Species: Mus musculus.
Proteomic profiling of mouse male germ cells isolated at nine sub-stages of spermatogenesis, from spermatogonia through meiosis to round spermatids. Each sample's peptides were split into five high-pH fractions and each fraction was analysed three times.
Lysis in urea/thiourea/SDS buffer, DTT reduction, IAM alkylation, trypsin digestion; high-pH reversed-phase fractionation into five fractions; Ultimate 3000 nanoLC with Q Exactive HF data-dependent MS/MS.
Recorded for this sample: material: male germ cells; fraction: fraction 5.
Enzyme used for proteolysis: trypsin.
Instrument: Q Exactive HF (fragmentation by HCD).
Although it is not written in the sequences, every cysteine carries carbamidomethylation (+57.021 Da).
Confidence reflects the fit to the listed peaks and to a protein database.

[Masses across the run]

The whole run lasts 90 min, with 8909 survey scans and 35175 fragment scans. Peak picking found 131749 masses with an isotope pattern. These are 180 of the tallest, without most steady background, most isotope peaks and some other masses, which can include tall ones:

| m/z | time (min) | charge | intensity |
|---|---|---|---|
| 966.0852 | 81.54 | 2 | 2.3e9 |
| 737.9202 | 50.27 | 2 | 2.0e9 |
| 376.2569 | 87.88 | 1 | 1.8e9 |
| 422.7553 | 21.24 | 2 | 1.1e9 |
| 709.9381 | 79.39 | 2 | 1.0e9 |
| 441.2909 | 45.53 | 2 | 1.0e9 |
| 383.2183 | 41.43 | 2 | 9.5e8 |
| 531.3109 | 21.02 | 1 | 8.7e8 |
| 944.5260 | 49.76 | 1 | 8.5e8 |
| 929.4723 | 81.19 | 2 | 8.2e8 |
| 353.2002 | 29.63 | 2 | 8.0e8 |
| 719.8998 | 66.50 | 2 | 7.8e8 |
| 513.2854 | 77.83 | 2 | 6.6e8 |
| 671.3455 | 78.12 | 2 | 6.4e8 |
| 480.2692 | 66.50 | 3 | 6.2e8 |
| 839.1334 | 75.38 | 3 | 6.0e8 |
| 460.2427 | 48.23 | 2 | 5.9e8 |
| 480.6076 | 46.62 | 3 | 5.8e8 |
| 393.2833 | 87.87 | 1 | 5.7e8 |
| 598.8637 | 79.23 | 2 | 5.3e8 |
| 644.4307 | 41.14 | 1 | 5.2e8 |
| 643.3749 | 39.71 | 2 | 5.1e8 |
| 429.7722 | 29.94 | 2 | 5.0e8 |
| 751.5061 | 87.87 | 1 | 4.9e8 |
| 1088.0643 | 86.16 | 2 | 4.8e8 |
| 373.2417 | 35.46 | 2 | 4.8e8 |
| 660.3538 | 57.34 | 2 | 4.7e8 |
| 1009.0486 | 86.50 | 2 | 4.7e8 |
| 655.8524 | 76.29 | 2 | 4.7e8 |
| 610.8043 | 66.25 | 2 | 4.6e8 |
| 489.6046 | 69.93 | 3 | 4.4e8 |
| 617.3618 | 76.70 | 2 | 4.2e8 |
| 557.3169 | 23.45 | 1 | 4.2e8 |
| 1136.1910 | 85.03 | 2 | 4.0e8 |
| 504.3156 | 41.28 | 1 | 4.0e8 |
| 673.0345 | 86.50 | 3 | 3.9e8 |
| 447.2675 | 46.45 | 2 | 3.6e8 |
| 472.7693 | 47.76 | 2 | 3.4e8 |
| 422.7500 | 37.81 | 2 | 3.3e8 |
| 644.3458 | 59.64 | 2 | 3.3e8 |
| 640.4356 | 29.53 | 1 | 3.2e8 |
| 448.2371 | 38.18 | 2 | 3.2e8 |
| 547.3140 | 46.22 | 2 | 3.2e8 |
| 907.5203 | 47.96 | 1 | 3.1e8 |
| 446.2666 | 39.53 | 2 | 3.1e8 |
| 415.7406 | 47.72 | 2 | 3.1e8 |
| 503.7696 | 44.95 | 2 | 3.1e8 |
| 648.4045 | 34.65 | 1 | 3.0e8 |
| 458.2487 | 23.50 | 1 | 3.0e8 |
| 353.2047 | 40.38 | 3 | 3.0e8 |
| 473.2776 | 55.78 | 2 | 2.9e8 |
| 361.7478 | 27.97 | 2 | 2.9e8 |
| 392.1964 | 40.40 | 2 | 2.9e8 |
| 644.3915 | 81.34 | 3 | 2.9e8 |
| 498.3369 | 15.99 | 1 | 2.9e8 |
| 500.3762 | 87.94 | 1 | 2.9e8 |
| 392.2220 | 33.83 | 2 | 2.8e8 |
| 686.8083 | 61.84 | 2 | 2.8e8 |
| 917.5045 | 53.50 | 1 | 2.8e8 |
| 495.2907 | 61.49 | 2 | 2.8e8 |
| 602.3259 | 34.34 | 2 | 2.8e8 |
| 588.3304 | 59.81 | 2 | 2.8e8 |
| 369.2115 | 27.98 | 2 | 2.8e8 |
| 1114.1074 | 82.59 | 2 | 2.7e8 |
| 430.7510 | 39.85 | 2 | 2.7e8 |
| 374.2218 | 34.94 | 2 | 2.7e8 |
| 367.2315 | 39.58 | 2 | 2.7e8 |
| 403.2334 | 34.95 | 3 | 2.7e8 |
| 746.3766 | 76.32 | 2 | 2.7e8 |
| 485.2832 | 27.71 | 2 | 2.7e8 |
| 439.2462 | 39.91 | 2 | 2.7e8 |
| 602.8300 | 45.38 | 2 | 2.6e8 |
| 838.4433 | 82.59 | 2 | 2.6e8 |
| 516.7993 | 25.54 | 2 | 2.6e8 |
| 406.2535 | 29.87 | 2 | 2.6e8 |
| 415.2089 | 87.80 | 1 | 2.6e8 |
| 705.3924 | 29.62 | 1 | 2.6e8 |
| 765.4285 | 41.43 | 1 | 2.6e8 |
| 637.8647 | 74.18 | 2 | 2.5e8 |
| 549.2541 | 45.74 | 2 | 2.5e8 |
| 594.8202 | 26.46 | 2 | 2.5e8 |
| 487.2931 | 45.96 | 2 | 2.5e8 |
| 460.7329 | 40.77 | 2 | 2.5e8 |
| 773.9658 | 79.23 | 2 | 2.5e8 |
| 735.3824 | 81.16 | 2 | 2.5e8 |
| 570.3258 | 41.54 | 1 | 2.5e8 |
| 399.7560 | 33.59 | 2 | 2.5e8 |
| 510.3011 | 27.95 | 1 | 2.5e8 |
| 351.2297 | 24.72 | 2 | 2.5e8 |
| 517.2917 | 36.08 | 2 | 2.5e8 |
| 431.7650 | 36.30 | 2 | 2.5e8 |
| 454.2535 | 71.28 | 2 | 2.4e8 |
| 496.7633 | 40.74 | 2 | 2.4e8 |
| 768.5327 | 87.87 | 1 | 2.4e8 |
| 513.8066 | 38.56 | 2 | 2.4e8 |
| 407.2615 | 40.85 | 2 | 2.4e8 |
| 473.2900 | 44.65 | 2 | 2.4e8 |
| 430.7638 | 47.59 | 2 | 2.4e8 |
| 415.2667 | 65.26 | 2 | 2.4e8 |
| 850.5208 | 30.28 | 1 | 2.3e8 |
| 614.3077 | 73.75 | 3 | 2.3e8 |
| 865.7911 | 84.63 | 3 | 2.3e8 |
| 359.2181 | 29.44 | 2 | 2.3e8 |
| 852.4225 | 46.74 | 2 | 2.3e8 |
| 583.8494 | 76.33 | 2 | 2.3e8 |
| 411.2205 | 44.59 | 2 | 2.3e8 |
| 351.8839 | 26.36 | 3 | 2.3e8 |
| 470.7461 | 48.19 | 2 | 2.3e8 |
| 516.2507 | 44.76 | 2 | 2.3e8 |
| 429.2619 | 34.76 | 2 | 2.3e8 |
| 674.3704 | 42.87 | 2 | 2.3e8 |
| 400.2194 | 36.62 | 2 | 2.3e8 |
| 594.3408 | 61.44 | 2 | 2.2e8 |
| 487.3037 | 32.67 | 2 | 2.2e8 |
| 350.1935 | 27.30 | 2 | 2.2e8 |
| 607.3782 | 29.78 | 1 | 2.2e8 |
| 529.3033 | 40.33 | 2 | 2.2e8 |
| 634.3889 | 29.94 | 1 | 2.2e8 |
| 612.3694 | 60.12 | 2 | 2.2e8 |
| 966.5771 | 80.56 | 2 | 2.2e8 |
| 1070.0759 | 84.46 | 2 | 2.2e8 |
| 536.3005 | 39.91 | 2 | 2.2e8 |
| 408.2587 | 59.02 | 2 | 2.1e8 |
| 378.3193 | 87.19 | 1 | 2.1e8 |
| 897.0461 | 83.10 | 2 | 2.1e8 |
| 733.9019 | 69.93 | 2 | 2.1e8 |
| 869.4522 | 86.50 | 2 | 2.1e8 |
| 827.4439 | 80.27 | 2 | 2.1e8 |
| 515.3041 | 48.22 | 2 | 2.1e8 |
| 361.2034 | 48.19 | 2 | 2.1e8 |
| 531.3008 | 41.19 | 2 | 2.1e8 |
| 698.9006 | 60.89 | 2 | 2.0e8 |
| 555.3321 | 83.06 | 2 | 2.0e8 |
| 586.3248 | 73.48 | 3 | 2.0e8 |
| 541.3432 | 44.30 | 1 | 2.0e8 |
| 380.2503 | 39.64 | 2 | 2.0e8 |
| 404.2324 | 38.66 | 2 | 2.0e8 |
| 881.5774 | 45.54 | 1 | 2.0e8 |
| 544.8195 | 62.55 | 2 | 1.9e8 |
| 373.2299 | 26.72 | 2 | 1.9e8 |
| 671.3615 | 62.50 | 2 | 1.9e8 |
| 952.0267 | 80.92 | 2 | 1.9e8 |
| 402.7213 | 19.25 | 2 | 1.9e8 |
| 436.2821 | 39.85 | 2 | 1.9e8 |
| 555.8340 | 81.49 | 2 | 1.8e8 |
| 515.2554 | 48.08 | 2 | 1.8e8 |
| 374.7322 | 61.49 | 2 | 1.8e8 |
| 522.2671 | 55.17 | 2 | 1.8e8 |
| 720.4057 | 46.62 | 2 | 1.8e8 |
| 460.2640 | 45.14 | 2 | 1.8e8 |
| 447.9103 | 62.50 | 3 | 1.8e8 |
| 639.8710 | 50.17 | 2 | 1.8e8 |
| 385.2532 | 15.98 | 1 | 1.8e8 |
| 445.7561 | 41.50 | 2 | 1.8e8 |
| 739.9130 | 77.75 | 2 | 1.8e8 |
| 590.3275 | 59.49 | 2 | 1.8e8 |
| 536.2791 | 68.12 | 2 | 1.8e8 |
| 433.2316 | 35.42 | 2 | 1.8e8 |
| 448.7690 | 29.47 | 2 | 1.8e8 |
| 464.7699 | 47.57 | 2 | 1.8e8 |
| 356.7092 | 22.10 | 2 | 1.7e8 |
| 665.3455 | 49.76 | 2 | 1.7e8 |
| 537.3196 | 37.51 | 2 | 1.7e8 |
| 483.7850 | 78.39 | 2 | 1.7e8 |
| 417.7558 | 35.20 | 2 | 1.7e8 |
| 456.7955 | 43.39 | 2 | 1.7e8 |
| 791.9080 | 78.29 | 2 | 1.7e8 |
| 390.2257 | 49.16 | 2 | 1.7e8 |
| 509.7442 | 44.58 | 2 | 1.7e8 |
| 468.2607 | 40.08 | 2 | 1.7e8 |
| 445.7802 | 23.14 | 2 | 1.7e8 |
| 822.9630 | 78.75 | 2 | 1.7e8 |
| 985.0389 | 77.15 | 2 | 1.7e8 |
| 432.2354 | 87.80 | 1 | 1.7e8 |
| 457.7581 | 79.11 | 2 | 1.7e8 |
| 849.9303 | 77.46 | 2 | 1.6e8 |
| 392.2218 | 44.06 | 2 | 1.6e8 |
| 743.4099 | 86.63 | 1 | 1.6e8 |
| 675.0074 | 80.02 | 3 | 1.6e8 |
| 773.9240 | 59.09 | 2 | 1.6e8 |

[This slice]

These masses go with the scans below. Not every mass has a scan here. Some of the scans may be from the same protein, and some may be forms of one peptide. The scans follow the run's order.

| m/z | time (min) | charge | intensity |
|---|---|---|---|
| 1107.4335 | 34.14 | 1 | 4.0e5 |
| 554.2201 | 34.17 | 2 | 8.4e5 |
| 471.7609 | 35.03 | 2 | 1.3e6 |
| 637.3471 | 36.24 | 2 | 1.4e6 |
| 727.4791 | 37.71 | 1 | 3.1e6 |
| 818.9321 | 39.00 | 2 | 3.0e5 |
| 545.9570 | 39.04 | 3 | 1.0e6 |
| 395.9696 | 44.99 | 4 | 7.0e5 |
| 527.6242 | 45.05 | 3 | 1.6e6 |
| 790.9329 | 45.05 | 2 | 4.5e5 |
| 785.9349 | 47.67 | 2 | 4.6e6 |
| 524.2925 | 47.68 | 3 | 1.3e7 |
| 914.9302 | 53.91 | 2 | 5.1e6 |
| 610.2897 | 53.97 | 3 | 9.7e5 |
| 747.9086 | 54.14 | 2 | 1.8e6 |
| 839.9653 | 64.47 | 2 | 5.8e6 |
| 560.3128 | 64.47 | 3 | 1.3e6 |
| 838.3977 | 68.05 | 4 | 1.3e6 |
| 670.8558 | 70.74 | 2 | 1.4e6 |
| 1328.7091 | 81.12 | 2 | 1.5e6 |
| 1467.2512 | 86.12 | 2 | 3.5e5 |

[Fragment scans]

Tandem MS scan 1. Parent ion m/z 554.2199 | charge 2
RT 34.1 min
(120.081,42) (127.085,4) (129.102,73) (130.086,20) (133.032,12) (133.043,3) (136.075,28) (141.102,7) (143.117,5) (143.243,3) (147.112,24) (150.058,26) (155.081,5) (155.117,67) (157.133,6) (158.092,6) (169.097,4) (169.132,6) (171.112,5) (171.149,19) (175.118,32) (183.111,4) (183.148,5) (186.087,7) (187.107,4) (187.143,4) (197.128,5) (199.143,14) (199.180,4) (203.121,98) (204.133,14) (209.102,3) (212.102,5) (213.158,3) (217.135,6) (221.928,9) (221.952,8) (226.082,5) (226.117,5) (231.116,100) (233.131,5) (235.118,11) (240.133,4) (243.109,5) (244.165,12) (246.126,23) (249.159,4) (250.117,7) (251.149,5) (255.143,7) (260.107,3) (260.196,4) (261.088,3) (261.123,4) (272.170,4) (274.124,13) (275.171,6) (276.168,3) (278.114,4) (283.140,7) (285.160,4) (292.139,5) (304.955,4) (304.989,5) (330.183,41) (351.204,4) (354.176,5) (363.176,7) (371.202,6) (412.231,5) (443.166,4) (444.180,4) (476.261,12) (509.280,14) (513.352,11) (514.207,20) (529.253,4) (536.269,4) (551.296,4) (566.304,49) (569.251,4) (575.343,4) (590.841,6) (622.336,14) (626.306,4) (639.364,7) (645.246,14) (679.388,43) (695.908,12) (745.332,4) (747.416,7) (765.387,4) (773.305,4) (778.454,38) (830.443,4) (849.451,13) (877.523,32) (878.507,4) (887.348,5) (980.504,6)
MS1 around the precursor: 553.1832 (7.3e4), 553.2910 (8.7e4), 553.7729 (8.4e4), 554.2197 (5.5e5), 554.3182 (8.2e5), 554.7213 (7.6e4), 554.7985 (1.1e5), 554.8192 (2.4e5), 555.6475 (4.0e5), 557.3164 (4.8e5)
Rank 1: APGGACMQNAM (0.90)
From: ADP-ribosylhydrolase ARH1 (Adprh, P54923)
Fragment matches:
150.058	y1
169.097	b2
226.117	b3
283.140	b4
354.176	b5
514.207	b6
645.246	b7
773.305	b8
887.348	b9
141.102	a2
255.143	a4
133.043	imm. C(cam)

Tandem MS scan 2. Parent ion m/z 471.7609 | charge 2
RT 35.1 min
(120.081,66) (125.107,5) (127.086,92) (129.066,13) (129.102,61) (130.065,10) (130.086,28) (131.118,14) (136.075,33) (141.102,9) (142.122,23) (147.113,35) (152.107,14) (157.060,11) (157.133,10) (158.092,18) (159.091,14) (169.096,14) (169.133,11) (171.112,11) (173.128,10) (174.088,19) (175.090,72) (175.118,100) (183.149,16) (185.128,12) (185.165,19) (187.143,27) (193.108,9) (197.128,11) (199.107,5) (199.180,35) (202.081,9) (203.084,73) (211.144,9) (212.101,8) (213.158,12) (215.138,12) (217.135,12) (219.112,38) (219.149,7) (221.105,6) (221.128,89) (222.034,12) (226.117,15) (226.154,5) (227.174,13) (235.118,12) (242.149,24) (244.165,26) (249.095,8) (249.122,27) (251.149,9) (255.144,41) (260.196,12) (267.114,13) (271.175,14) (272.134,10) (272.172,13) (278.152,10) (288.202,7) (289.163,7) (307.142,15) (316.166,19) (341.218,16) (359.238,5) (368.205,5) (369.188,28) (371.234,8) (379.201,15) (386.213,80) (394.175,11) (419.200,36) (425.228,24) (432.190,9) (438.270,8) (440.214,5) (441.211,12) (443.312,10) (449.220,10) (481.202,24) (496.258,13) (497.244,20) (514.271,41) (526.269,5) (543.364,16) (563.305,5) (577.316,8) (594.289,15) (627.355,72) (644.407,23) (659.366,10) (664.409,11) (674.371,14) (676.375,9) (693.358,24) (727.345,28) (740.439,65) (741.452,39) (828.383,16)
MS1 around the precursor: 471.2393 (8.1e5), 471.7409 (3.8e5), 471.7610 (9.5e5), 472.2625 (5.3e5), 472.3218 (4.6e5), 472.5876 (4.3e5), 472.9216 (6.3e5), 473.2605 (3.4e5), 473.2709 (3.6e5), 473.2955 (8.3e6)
Rank 1: AMLLQPNR (0.99)
From: ADP-ribosylhydrolase ARH1 (Adprh, P54923)
Fragment matches:
175.118	y1
289.163	y2
386.213	y3
514.271	y4
627.355	y5
740.439	y6
203.084	b2
316.166	b3
158.092	y1-NH3
272.134	y2-NH3
368.205	y3-H2O
369.188	y3-NH3
496.258	y4-H2O
497.244	y4-NH3
175.090	a2

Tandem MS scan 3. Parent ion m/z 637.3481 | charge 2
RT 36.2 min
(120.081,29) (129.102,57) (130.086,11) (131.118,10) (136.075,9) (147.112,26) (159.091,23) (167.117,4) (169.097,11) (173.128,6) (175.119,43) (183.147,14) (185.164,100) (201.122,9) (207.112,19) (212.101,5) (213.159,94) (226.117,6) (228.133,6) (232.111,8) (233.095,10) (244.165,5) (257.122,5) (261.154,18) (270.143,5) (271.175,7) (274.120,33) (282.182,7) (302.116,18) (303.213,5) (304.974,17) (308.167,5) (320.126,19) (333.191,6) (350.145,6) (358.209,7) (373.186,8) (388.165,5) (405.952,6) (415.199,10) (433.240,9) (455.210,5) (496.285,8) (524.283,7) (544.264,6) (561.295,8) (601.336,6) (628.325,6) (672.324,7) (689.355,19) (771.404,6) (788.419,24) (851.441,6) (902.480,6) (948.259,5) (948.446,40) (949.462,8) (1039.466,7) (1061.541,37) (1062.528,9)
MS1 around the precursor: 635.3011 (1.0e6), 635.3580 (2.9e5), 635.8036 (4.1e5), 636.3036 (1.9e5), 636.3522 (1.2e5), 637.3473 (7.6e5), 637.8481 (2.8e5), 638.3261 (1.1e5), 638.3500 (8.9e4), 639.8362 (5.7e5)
Rank 1: IVICVQQTANK (0.99)
From: Rab GTPase-activating protein 1 (Rabgap1, A2AWA9)
Fragment matches:
147.112	y1
261.154	y2
433.240	y4
561.295	y5
689.355	y6
788.419	y7
948.446	y8
1061.541	y9
213.159	b2
129.102	y1-H2O
130.086	y1-NH3
544.264	y5-NH3
672.324	y6-NH3
771.404	y7-NH3
185.164	a2
228.133	internal-VQ
257.122	internal-QQ
274.120	internal-IC
373.186	internal-VIC
388.165	internal-CVQ

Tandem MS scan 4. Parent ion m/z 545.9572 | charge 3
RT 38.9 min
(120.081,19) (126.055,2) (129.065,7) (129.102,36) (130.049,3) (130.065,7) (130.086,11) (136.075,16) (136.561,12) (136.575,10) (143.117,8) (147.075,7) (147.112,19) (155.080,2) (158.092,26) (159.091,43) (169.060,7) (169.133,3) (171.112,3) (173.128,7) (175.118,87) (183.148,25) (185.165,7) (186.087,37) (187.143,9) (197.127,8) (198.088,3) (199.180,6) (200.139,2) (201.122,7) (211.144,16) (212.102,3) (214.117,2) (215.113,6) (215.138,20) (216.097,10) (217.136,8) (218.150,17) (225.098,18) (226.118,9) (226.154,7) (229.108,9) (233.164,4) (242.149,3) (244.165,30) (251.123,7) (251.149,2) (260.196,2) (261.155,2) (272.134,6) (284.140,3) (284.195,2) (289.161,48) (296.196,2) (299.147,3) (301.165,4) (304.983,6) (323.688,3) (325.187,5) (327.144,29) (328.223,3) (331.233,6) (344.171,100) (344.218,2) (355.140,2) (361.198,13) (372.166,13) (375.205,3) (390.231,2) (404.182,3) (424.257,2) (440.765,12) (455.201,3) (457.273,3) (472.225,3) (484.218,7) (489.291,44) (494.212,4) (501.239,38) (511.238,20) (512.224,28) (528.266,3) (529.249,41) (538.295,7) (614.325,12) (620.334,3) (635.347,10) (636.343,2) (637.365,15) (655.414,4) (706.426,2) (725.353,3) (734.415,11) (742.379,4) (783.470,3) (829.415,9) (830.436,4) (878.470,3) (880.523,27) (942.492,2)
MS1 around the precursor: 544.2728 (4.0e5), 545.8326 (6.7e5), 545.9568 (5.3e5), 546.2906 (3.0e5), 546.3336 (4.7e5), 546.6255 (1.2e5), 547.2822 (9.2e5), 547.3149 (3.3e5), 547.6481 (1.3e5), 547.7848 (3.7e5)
Rank 1: SHKPLMLSQLPDNR (0.99)
From: Ras-related protein Rab-33B (Rab33b, O35963)
Fragment matches:
175.118	y1
289.161	y2
404.182	y3
501.239	y4
251.123	y4++
614.325	y5
742.379	y6
829.415	y7
942.492	y8
225.098	b2
158.092	y1-NH3
272.134	y2-NH3
484.218	y4-NH3
725.353	y6-NH3
528.266	y9-H2O++

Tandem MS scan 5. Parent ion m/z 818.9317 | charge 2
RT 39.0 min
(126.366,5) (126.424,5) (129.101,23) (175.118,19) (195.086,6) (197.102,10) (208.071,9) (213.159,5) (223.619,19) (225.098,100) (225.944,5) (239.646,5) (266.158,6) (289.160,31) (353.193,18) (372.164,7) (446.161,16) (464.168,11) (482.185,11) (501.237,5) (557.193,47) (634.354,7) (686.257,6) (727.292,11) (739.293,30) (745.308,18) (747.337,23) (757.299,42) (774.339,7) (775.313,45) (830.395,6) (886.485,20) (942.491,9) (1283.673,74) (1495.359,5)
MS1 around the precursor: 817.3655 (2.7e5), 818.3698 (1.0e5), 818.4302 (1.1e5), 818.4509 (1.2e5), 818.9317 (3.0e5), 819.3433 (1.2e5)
Rank 1: SHKPLMLSQLPDNR isolated at M+1 (0.90)
From: Ras-related protein Rab-33B (Rab33b, O35963)
Fragment matches:
175.118	y1
289.160	y2
501.237	y4
942.491	y8
1283.673	y11
225.098	b2
353.193	b3
197.102	a2
266.158	internal-HK

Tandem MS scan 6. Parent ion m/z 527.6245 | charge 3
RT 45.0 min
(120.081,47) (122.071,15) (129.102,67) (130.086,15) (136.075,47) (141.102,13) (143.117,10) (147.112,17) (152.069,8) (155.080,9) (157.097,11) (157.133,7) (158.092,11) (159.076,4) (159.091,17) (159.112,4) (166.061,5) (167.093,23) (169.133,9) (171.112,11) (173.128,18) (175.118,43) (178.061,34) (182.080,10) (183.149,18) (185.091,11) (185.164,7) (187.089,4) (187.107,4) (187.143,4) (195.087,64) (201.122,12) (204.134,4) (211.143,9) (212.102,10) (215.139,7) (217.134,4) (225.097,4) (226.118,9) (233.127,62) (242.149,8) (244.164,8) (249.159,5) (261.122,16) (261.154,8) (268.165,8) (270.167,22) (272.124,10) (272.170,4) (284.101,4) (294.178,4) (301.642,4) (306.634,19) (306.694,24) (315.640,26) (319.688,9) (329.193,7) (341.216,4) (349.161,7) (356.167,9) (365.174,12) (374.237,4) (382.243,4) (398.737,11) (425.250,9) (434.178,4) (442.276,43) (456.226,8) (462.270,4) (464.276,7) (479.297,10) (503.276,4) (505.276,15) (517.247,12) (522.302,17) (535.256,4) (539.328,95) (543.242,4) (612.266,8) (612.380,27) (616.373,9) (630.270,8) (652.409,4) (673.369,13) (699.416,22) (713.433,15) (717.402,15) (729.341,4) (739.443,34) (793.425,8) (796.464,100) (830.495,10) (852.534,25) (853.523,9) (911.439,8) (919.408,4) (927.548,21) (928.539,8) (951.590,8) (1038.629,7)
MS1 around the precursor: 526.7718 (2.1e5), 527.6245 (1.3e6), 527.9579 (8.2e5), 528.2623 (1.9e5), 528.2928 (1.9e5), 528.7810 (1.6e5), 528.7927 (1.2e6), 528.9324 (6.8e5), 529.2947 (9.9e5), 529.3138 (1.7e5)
Rank 1: GHPNHSVLSLPPGLR (0.99)
From: Histone-lysine N-methyltransferase PRDM9 (Prdm9, Q96EQ9)
Fragment matches:
175.118	y1
442.276	y4
539.328	y5
270.167	y5++
652.409	y6
739.443	y7
852.534	y8
951.590	y9
1038.629	y10
195.087	b2
543.242	b5
272.124	b5++
630.270	b6
315.640	b6++
729.341	b7
365.174	b7++
158.092	y1-NH3
425.250	y4-NH3
522.302	y5-NH3
612.266	b6-H2O
306.634	b6-H2O++
356.167	b7-H2O++
911.439	b9-H2O
456.226	b9-H2O++
167.093	a2
268.165	internal-PGL
349.161	internal-HPN

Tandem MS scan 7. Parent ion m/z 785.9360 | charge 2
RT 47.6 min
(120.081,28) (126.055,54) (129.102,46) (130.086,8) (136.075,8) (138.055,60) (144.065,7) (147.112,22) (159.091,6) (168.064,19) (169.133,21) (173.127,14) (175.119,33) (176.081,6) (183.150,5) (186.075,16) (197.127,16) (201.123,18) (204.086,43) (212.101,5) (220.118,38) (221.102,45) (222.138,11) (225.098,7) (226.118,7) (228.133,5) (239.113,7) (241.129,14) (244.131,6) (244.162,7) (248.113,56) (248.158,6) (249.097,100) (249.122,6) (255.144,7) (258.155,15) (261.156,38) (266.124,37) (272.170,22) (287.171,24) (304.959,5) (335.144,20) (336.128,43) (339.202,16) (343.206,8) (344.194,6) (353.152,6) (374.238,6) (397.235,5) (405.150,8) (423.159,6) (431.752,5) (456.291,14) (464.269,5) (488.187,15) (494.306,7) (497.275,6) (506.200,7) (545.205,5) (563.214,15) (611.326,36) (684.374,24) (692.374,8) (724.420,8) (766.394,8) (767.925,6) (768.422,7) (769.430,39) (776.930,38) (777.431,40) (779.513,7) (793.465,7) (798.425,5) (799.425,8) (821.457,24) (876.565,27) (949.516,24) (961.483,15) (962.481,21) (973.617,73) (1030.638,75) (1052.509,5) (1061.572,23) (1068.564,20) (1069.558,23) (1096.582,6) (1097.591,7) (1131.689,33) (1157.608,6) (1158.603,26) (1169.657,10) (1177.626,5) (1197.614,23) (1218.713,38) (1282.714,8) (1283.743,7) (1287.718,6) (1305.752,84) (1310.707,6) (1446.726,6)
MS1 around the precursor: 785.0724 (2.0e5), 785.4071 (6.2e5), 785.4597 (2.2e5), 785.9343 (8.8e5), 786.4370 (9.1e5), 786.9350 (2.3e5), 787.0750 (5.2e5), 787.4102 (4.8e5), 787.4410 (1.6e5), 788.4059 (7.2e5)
Rank 1: QHSSTGPPPLLLAPR (0.99)
From: Transcriptional repressor p66 alpha (Gatad2a, Q8CHY6)
Fragment matches:
175.119	y1
272.170	y2
343.206	y3
456.291	y4
779.513	y7
876.565	y8
973.617	y9
1030.638	y10
1131.689	y11
1218.713	y12
1305.752	y13
266.124	b2
353.152	b3
255.144	y2-NH3
1287.718	y13-H2O
248.113	b2-H2O
249.097	b2-NH3
335.144	b3-H2O
336.128	b3-NH3
423.159	b4-NH3
776.930	precursor-H2O++
777.431	precursor-NH3++
225.098	internal-HS

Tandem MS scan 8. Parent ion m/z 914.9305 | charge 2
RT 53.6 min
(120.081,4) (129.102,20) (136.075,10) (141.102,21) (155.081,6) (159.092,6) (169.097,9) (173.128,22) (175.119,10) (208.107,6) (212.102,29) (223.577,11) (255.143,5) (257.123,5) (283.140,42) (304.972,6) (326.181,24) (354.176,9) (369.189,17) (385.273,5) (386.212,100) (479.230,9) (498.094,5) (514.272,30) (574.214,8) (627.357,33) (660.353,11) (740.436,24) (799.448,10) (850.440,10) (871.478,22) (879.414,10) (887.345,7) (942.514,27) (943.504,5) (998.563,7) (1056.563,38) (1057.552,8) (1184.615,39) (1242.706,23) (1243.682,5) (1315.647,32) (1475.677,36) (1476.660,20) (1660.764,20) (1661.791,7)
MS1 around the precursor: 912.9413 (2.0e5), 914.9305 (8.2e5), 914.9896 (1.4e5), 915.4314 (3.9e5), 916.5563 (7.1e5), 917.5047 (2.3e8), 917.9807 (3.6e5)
Compared with scan 1, the neutral mass is about 721.42 Da heavier. Shared peaks include that scan's b2, b4, b5 and b9. Shifted by that mass: that scan's y1 to 871.478 (y7 here).
Rank 1: APGGACMQNAMLLQPNR (0.99)
From: ADP-ribosylhydrolase ARH1 (Adprh, P54923)
Fragment matches:
175.119	y1
386.212	y3
514.272	y4
627.357	y5
740.436	y6
871.478	y7
942.514	y8
1056.563	y9
1184.615	y10
1315.647	y11
1475.677	y12
1660.764	y15
879.414	y16++
169.097	b2
283.140	b4
354.176	b5
887.345	b9
369.189	y3-NH3
208.107	b3-H2O
141.102	a2
255.143	a4
326.181	a5
155.081	internal-PG
212.102	internal-PN

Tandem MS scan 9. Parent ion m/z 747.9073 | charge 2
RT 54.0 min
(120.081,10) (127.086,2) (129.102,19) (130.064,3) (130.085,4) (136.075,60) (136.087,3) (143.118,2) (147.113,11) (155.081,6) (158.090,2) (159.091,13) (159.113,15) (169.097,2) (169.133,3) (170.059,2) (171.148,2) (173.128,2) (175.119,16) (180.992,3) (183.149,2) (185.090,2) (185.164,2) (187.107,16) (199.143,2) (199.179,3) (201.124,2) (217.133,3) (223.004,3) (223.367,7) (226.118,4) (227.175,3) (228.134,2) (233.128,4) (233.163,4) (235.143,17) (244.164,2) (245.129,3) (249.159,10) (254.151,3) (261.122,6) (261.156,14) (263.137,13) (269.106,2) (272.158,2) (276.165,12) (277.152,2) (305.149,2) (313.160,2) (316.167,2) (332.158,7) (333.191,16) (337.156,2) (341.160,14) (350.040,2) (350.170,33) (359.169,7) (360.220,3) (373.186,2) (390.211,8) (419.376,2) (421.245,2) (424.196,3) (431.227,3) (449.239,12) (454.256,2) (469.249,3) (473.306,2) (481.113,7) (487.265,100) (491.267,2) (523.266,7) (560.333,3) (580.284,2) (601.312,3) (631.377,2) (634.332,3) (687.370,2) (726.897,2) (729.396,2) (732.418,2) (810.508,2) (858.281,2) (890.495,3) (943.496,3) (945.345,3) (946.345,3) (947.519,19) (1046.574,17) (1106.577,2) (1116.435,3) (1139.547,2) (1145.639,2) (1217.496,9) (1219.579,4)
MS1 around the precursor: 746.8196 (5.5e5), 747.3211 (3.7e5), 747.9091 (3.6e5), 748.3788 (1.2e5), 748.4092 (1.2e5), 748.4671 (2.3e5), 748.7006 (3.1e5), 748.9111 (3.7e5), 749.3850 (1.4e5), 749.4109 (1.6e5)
Rank 1: SVYVVGSATASLVNK (0.99)
From: Uroporphyrinogen-III synthase (Uros, P51163)
Fragment matches:
147.113	y1
261.156	y2
360.220	y3
473.306	y4
560.333	y5
631.377	y6
732.418	y7
890.495	y9
947.519	y10
1046.574	y11
1145.639	y12
187.107	b2
350.170	b3
449.239	b4
129.102	y1-H2O
130.085	y1-NH3
169.097	b2-H2O
332.158	b3-H2O
431.227	b4-H2O
159.113	a2
421.245	a4
254.151	internal-ASL-H2O
272.158	internal-ASL
136.075	imm. Y

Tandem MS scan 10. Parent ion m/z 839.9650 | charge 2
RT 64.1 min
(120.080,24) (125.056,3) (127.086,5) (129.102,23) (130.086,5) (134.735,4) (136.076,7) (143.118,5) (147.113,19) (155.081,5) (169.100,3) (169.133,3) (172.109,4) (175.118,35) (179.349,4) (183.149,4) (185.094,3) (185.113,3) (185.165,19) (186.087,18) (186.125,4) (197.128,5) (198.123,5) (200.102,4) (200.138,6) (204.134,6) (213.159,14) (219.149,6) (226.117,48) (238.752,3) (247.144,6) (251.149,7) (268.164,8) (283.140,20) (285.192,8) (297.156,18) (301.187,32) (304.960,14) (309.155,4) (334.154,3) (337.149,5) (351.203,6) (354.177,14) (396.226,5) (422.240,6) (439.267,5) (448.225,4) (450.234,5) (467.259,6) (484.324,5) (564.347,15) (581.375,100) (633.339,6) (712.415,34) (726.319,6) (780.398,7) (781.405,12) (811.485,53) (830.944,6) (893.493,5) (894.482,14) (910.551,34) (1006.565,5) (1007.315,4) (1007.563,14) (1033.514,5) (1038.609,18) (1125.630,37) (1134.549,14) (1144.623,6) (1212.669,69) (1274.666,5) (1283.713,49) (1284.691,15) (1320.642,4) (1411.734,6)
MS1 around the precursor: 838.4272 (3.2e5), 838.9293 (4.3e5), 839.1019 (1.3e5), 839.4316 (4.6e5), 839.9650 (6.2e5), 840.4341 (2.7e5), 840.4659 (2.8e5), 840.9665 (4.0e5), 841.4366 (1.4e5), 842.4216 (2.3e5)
Rank 1: LGPQASSQVVMPPLVR (0.99)
From: Transcriptional repressor p66 alpha (Gatad2a, Q8CHY6)
Fragment matches:
175.118	y1
484.324	y4
581.375	y5
712.415	y6
811.485	y7
910.551	y8
1038.609	y9
1125.630	y10
1212.669	y11
1283.713	y12
268.164	b3
396.226	b4
467.259	b5
564.347	y5-NH3
450.234	b5-NH3
143.118	a2
439.267	a5
127.086	internal-GP-CO
155.081	internal-GP
172.109	internal-QA-CO
185.165	internal-LV-CO
198.123	internal-PQ-CO
200.102	internal-QA
213.159	internal-LV
226.117	internal-PQ
283.140	internal-GPQ
297.156	internal-PQA
354.177	internal-GPQA

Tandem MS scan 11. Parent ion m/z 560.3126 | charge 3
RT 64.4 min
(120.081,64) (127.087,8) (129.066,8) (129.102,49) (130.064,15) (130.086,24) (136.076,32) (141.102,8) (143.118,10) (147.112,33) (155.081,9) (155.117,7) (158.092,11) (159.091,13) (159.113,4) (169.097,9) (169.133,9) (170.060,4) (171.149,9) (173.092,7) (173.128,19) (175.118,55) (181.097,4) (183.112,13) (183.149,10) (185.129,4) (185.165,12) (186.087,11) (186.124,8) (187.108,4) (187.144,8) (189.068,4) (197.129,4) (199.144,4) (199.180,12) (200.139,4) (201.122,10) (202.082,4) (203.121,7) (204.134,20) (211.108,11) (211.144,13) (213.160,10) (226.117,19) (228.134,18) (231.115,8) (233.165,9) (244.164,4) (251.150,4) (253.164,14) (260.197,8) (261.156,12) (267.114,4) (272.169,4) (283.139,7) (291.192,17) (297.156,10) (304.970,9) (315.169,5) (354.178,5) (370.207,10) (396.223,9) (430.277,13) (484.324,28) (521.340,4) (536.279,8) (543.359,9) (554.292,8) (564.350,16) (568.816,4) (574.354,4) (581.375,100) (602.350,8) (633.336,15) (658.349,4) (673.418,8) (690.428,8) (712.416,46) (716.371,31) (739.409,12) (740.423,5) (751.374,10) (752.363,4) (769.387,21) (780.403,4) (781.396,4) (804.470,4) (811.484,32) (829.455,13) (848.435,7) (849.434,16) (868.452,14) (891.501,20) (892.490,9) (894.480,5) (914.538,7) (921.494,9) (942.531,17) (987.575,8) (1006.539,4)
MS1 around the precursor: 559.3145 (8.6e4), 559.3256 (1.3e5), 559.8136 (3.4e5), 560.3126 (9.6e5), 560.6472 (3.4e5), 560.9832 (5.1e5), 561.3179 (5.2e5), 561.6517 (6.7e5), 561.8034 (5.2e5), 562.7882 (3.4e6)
The same neutral mass as scan 10, in a different charge state and at about the same time. The peaks in common include scan 10's b4, y1, y4, y5, y6 and y7.
Rank 1: LGPQASSQVVMPPLVR (0.99)
From: Transcriptional repressor p66 alpha (Gatad2a, Q8CHY6)
Fragment matches:
175.118	y1
484.324	y4
581.375	y5
291.192	y5++
712.416	y6
811.484	y7
396.223	b4
554.292	b6
769.387	b8
868.452	b9
158.092	y1-NH3
564.350	y5-NH3
536.279	b6-H2O
751.374	b8-H2O
752.363	b8-NH3
143.118	a2
283.139	internal-GPQ
297.156	internal-PQA
354.178	internal-GPQA

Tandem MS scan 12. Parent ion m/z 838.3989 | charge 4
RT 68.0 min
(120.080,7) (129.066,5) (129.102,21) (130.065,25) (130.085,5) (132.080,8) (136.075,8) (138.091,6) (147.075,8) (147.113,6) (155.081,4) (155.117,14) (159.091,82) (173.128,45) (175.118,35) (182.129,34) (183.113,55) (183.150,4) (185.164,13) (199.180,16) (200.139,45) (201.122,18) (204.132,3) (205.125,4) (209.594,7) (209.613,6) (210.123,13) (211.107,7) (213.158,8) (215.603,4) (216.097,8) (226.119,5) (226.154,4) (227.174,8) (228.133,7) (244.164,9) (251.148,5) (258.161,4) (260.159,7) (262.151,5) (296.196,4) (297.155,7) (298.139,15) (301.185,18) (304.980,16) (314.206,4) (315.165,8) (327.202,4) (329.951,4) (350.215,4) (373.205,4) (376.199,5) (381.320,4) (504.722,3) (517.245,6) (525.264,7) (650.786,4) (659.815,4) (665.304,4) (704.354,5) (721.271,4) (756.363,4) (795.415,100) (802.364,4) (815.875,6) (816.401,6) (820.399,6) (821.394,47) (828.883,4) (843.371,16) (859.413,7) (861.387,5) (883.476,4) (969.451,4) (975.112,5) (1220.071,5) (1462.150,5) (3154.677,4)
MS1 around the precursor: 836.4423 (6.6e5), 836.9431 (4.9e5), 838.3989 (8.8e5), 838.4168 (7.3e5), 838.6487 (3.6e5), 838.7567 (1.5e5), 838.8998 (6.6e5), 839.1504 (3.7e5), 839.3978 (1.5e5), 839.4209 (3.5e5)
Rank 1: unknown

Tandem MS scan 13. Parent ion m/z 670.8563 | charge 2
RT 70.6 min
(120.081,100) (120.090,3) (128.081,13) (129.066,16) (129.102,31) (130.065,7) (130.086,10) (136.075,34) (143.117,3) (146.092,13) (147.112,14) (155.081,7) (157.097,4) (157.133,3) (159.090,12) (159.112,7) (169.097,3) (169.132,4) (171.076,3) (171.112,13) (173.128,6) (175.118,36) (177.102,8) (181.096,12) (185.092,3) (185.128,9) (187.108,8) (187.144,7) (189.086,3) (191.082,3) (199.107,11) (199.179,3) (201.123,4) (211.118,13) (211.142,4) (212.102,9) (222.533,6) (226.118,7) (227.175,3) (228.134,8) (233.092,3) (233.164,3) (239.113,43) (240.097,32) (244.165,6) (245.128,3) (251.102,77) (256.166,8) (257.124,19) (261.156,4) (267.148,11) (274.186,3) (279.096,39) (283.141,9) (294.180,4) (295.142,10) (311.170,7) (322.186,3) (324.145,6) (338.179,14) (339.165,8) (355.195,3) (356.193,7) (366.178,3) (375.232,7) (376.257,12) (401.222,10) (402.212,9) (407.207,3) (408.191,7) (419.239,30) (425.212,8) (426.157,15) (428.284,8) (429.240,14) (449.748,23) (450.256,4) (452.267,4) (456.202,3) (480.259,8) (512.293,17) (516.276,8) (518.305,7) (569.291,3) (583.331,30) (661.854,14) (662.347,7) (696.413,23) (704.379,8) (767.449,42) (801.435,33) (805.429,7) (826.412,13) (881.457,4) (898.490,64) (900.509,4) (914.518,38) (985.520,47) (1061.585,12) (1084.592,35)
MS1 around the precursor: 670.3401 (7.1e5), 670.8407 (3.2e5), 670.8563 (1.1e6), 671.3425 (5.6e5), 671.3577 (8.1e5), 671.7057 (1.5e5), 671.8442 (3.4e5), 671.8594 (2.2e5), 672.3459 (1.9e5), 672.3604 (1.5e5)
Rank 1: QQVSPPWVPFR (0.99)
From: Histone-lysine N-methyltransferase PRDM9 (Prdm9, Q96EQ9)
Fragment matches:
175.118	y1
322.186	y2
419.239	y3
518.305	y4
704.379	y5
801.435	y6
401.222	y6++
898.490	y7
449.748	y7++
985.520	y8
1084.592	y9
257.124	b2
356.193	b3
402.212	y3-NH3
881.457	y7-NH3
239.113	b2-H2O
240.097	b2-NH3
338.179	b3-H2O
339.165	b3-NH3
425.212	b4-H2O
661.854	precursor-H2O++
662.347	precursor-NH3++
157.097	internal-SP-CO
159.112	internal-VS-CO
169.097	internal-VS-H2O
185.092	internal-SP
187.108	internal-VS
228.134	internal-QV
245.128	internal-PF
480.259	internal-PPWV
120.081	imm. F
159.090	imm. W

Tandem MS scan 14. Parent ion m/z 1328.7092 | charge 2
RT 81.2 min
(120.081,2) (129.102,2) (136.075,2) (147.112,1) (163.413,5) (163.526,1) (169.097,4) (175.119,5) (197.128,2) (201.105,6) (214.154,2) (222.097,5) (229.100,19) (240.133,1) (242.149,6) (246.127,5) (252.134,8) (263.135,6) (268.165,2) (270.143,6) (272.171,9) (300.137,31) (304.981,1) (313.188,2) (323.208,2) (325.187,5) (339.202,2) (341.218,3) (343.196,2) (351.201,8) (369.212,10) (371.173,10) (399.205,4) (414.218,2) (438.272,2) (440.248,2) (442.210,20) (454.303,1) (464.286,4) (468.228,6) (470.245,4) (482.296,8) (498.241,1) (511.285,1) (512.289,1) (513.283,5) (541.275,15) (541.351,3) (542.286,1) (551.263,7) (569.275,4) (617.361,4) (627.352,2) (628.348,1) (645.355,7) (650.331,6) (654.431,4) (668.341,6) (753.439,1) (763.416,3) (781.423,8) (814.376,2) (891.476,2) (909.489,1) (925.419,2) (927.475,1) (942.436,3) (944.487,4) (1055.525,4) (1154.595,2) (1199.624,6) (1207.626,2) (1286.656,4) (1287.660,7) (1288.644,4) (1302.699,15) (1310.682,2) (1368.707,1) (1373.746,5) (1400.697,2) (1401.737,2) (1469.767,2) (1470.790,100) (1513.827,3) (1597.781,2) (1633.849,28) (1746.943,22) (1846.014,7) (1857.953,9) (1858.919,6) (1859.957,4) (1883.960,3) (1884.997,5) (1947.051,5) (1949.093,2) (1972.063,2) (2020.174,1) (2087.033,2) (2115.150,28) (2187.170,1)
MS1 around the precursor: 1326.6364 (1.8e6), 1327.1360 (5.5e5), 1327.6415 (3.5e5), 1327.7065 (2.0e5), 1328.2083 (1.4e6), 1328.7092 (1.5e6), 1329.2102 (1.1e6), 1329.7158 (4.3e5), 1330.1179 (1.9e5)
Rank 1: AAVPMAPATVLYPAPAYTSELGLVPR isolated at M+1 (0.99)
From: Tyrosine-protein phosphatase non-receptor type 23 (Ptpn23, Q6PB44)
Fragment matches:
175.119	y1
272.171	y2
541.351	y5
654.431	y6
1302.699	y12
1373.746	y13
1470.790	y14
1633.849	y15
1746.943	y16
1846.014	y17
1947.051	y18
2115.150	y20
1207.626	y23++
242.149	b3
339.202	b4
470.245	b5
541.275	b6
909.489	b10
891.476	b10-H2O
214.154	a3
513.283	a6
169.097	internal-AP
197.128	internal-VP
201.105	internal-PM-CO
229.100	internal-PM
240.133	internal-APA
252.134	internal-PAT-H2O
268.165	internal-AVP
270.143	internal-PAT
300.137	internal-PMA
369.212	internal-PATV
371.173	internal-MAPA
399.205	internal-AVPM
468.228	internal-PMAPA
482.296	internal-PATVL
569.275	internal-PMAPAT
136.075	imm. Y

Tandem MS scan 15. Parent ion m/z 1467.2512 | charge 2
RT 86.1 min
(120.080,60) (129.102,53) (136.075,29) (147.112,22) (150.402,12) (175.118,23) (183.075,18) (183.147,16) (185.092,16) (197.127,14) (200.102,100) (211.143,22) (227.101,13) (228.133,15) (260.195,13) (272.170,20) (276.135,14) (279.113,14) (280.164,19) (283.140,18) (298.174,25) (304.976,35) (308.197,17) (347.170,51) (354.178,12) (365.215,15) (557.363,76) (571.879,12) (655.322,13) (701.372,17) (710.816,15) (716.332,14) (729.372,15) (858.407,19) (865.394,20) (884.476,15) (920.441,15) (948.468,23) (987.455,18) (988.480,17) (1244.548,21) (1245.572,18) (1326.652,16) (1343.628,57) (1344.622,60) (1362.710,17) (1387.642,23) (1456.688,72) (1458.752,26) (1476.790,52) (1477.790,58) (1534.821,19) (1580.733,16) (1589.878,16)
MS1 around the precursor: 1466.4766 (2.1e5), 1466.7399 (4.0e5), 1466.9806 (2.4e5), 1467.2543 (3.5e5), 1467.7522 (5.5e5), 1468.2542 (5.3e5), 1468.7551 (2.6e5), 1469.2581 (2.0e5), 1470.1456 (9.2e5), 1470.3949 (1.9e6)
Rank 1: IMLSFHEEQEVLPETFLANFPSLIK isolated at M+1 (0.90)
From: Protein O-GlcNAcase (Oga, Q9EQQ9)
Fragment matches:
147.112	y1
260.195	y2
557.363	y5
1476.790	y13
1589.878	y14
729.372	b6
858.407	b7
987.455	b8
1244.548	b10
1343.628	b11
1456.688	b12
129.102	y1-H2O
1362.710	y12-NH3
701.372	a6
280.164	internal-PSL-H2O
298.174	internal-PSL
120.080	imm. F
1344.622	b11 iso1
1477.790	y13 iso1

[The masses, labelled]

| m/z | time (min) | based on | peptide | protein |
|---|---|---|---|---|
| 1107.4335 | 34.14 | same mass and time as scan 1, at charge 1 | APGGACMQNAM | Adprh |
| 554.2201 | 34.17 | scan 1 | APGGACMQNAM | Adprh |
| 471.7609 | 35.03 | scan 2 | AMLLQPNR | Adprh |
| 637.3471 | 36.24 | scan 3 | IVICVQQTANK | Rabgap1 |
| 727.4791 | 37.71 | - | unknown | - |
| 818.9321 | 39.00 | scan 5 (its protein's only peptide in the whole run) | SHKPLMLSQLPDNR isolated at M+1 | Rab33b (rests on one peptide) |
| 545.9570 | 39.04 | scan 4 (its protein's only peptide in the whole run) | SHKPLMLSQLPDNR | Rab33b (rests on one peptide) |
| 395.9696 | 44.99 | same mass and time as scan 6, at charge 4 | GHPNHSVLSLPPGLR | Prdm9 |
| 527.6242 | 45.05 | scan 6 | GHPNHSVLSLPPGLR | Prdm9 |
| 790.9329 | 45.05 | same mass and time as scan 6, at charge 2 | GHPNHSVLSLPPGLR | Prdm9 |
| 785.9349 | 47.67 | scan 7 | QHSSTGPPPLLLAPR | Gatad2a |
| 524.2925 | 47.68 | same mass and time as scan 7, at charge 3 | QHSSTGPPPLLLAPR | Gatad2a |
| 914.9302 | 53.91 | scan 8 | APGGACMQNAMLLQPNR | Adprh |
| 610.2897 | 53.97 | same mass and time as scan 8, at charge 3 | APGGACMQNAMLLQPNR | Adprh |
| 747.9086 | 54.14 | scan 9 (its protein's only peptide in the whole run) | SVYVVGSATASLVNK | Uros (rests on one peptide) |
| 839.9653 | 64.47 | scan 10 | LGPQASSQVVMPPLVR | Gatad2a |
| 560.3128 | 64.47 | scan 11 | LGPQASSQVVMPPLVR | Gatad2a |
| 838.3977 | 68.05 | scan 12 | unknown | - |
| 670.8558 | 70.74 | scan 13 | QQVSPPWVPFR | Prdm9 |
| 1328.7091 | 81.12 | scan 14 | AAVPMAPATVLYPAPAYTSELGLVPR isolated at M+1 | Ptpn23 |
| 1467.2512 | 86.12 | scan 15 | IMLSFHEEQEVLPETFLANFPSLIK isolated at M+1 | Oga |

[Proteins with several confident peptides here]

- Scans 1, 2 and 8: 3 peptides of ADP-ribosylhydrolase ARH1 (Adprh, P54923). These scans cover residues 103-119 of its 362 residues.
- Scans 6 and 13: 2 peptides of Histone-lysine N-methyltransferase PRDM9 (Prdm9, Q96EQ9). These scans cover residues 99-109 and 233-247 of its 843 residues.
- Scans 7, 10 and 11: 2 peptides of Transcriptional repressor p66 alpha (Gatad2a, Q8CHY6). These scans cover residues 230-245 and 254-268 of its 629 residues.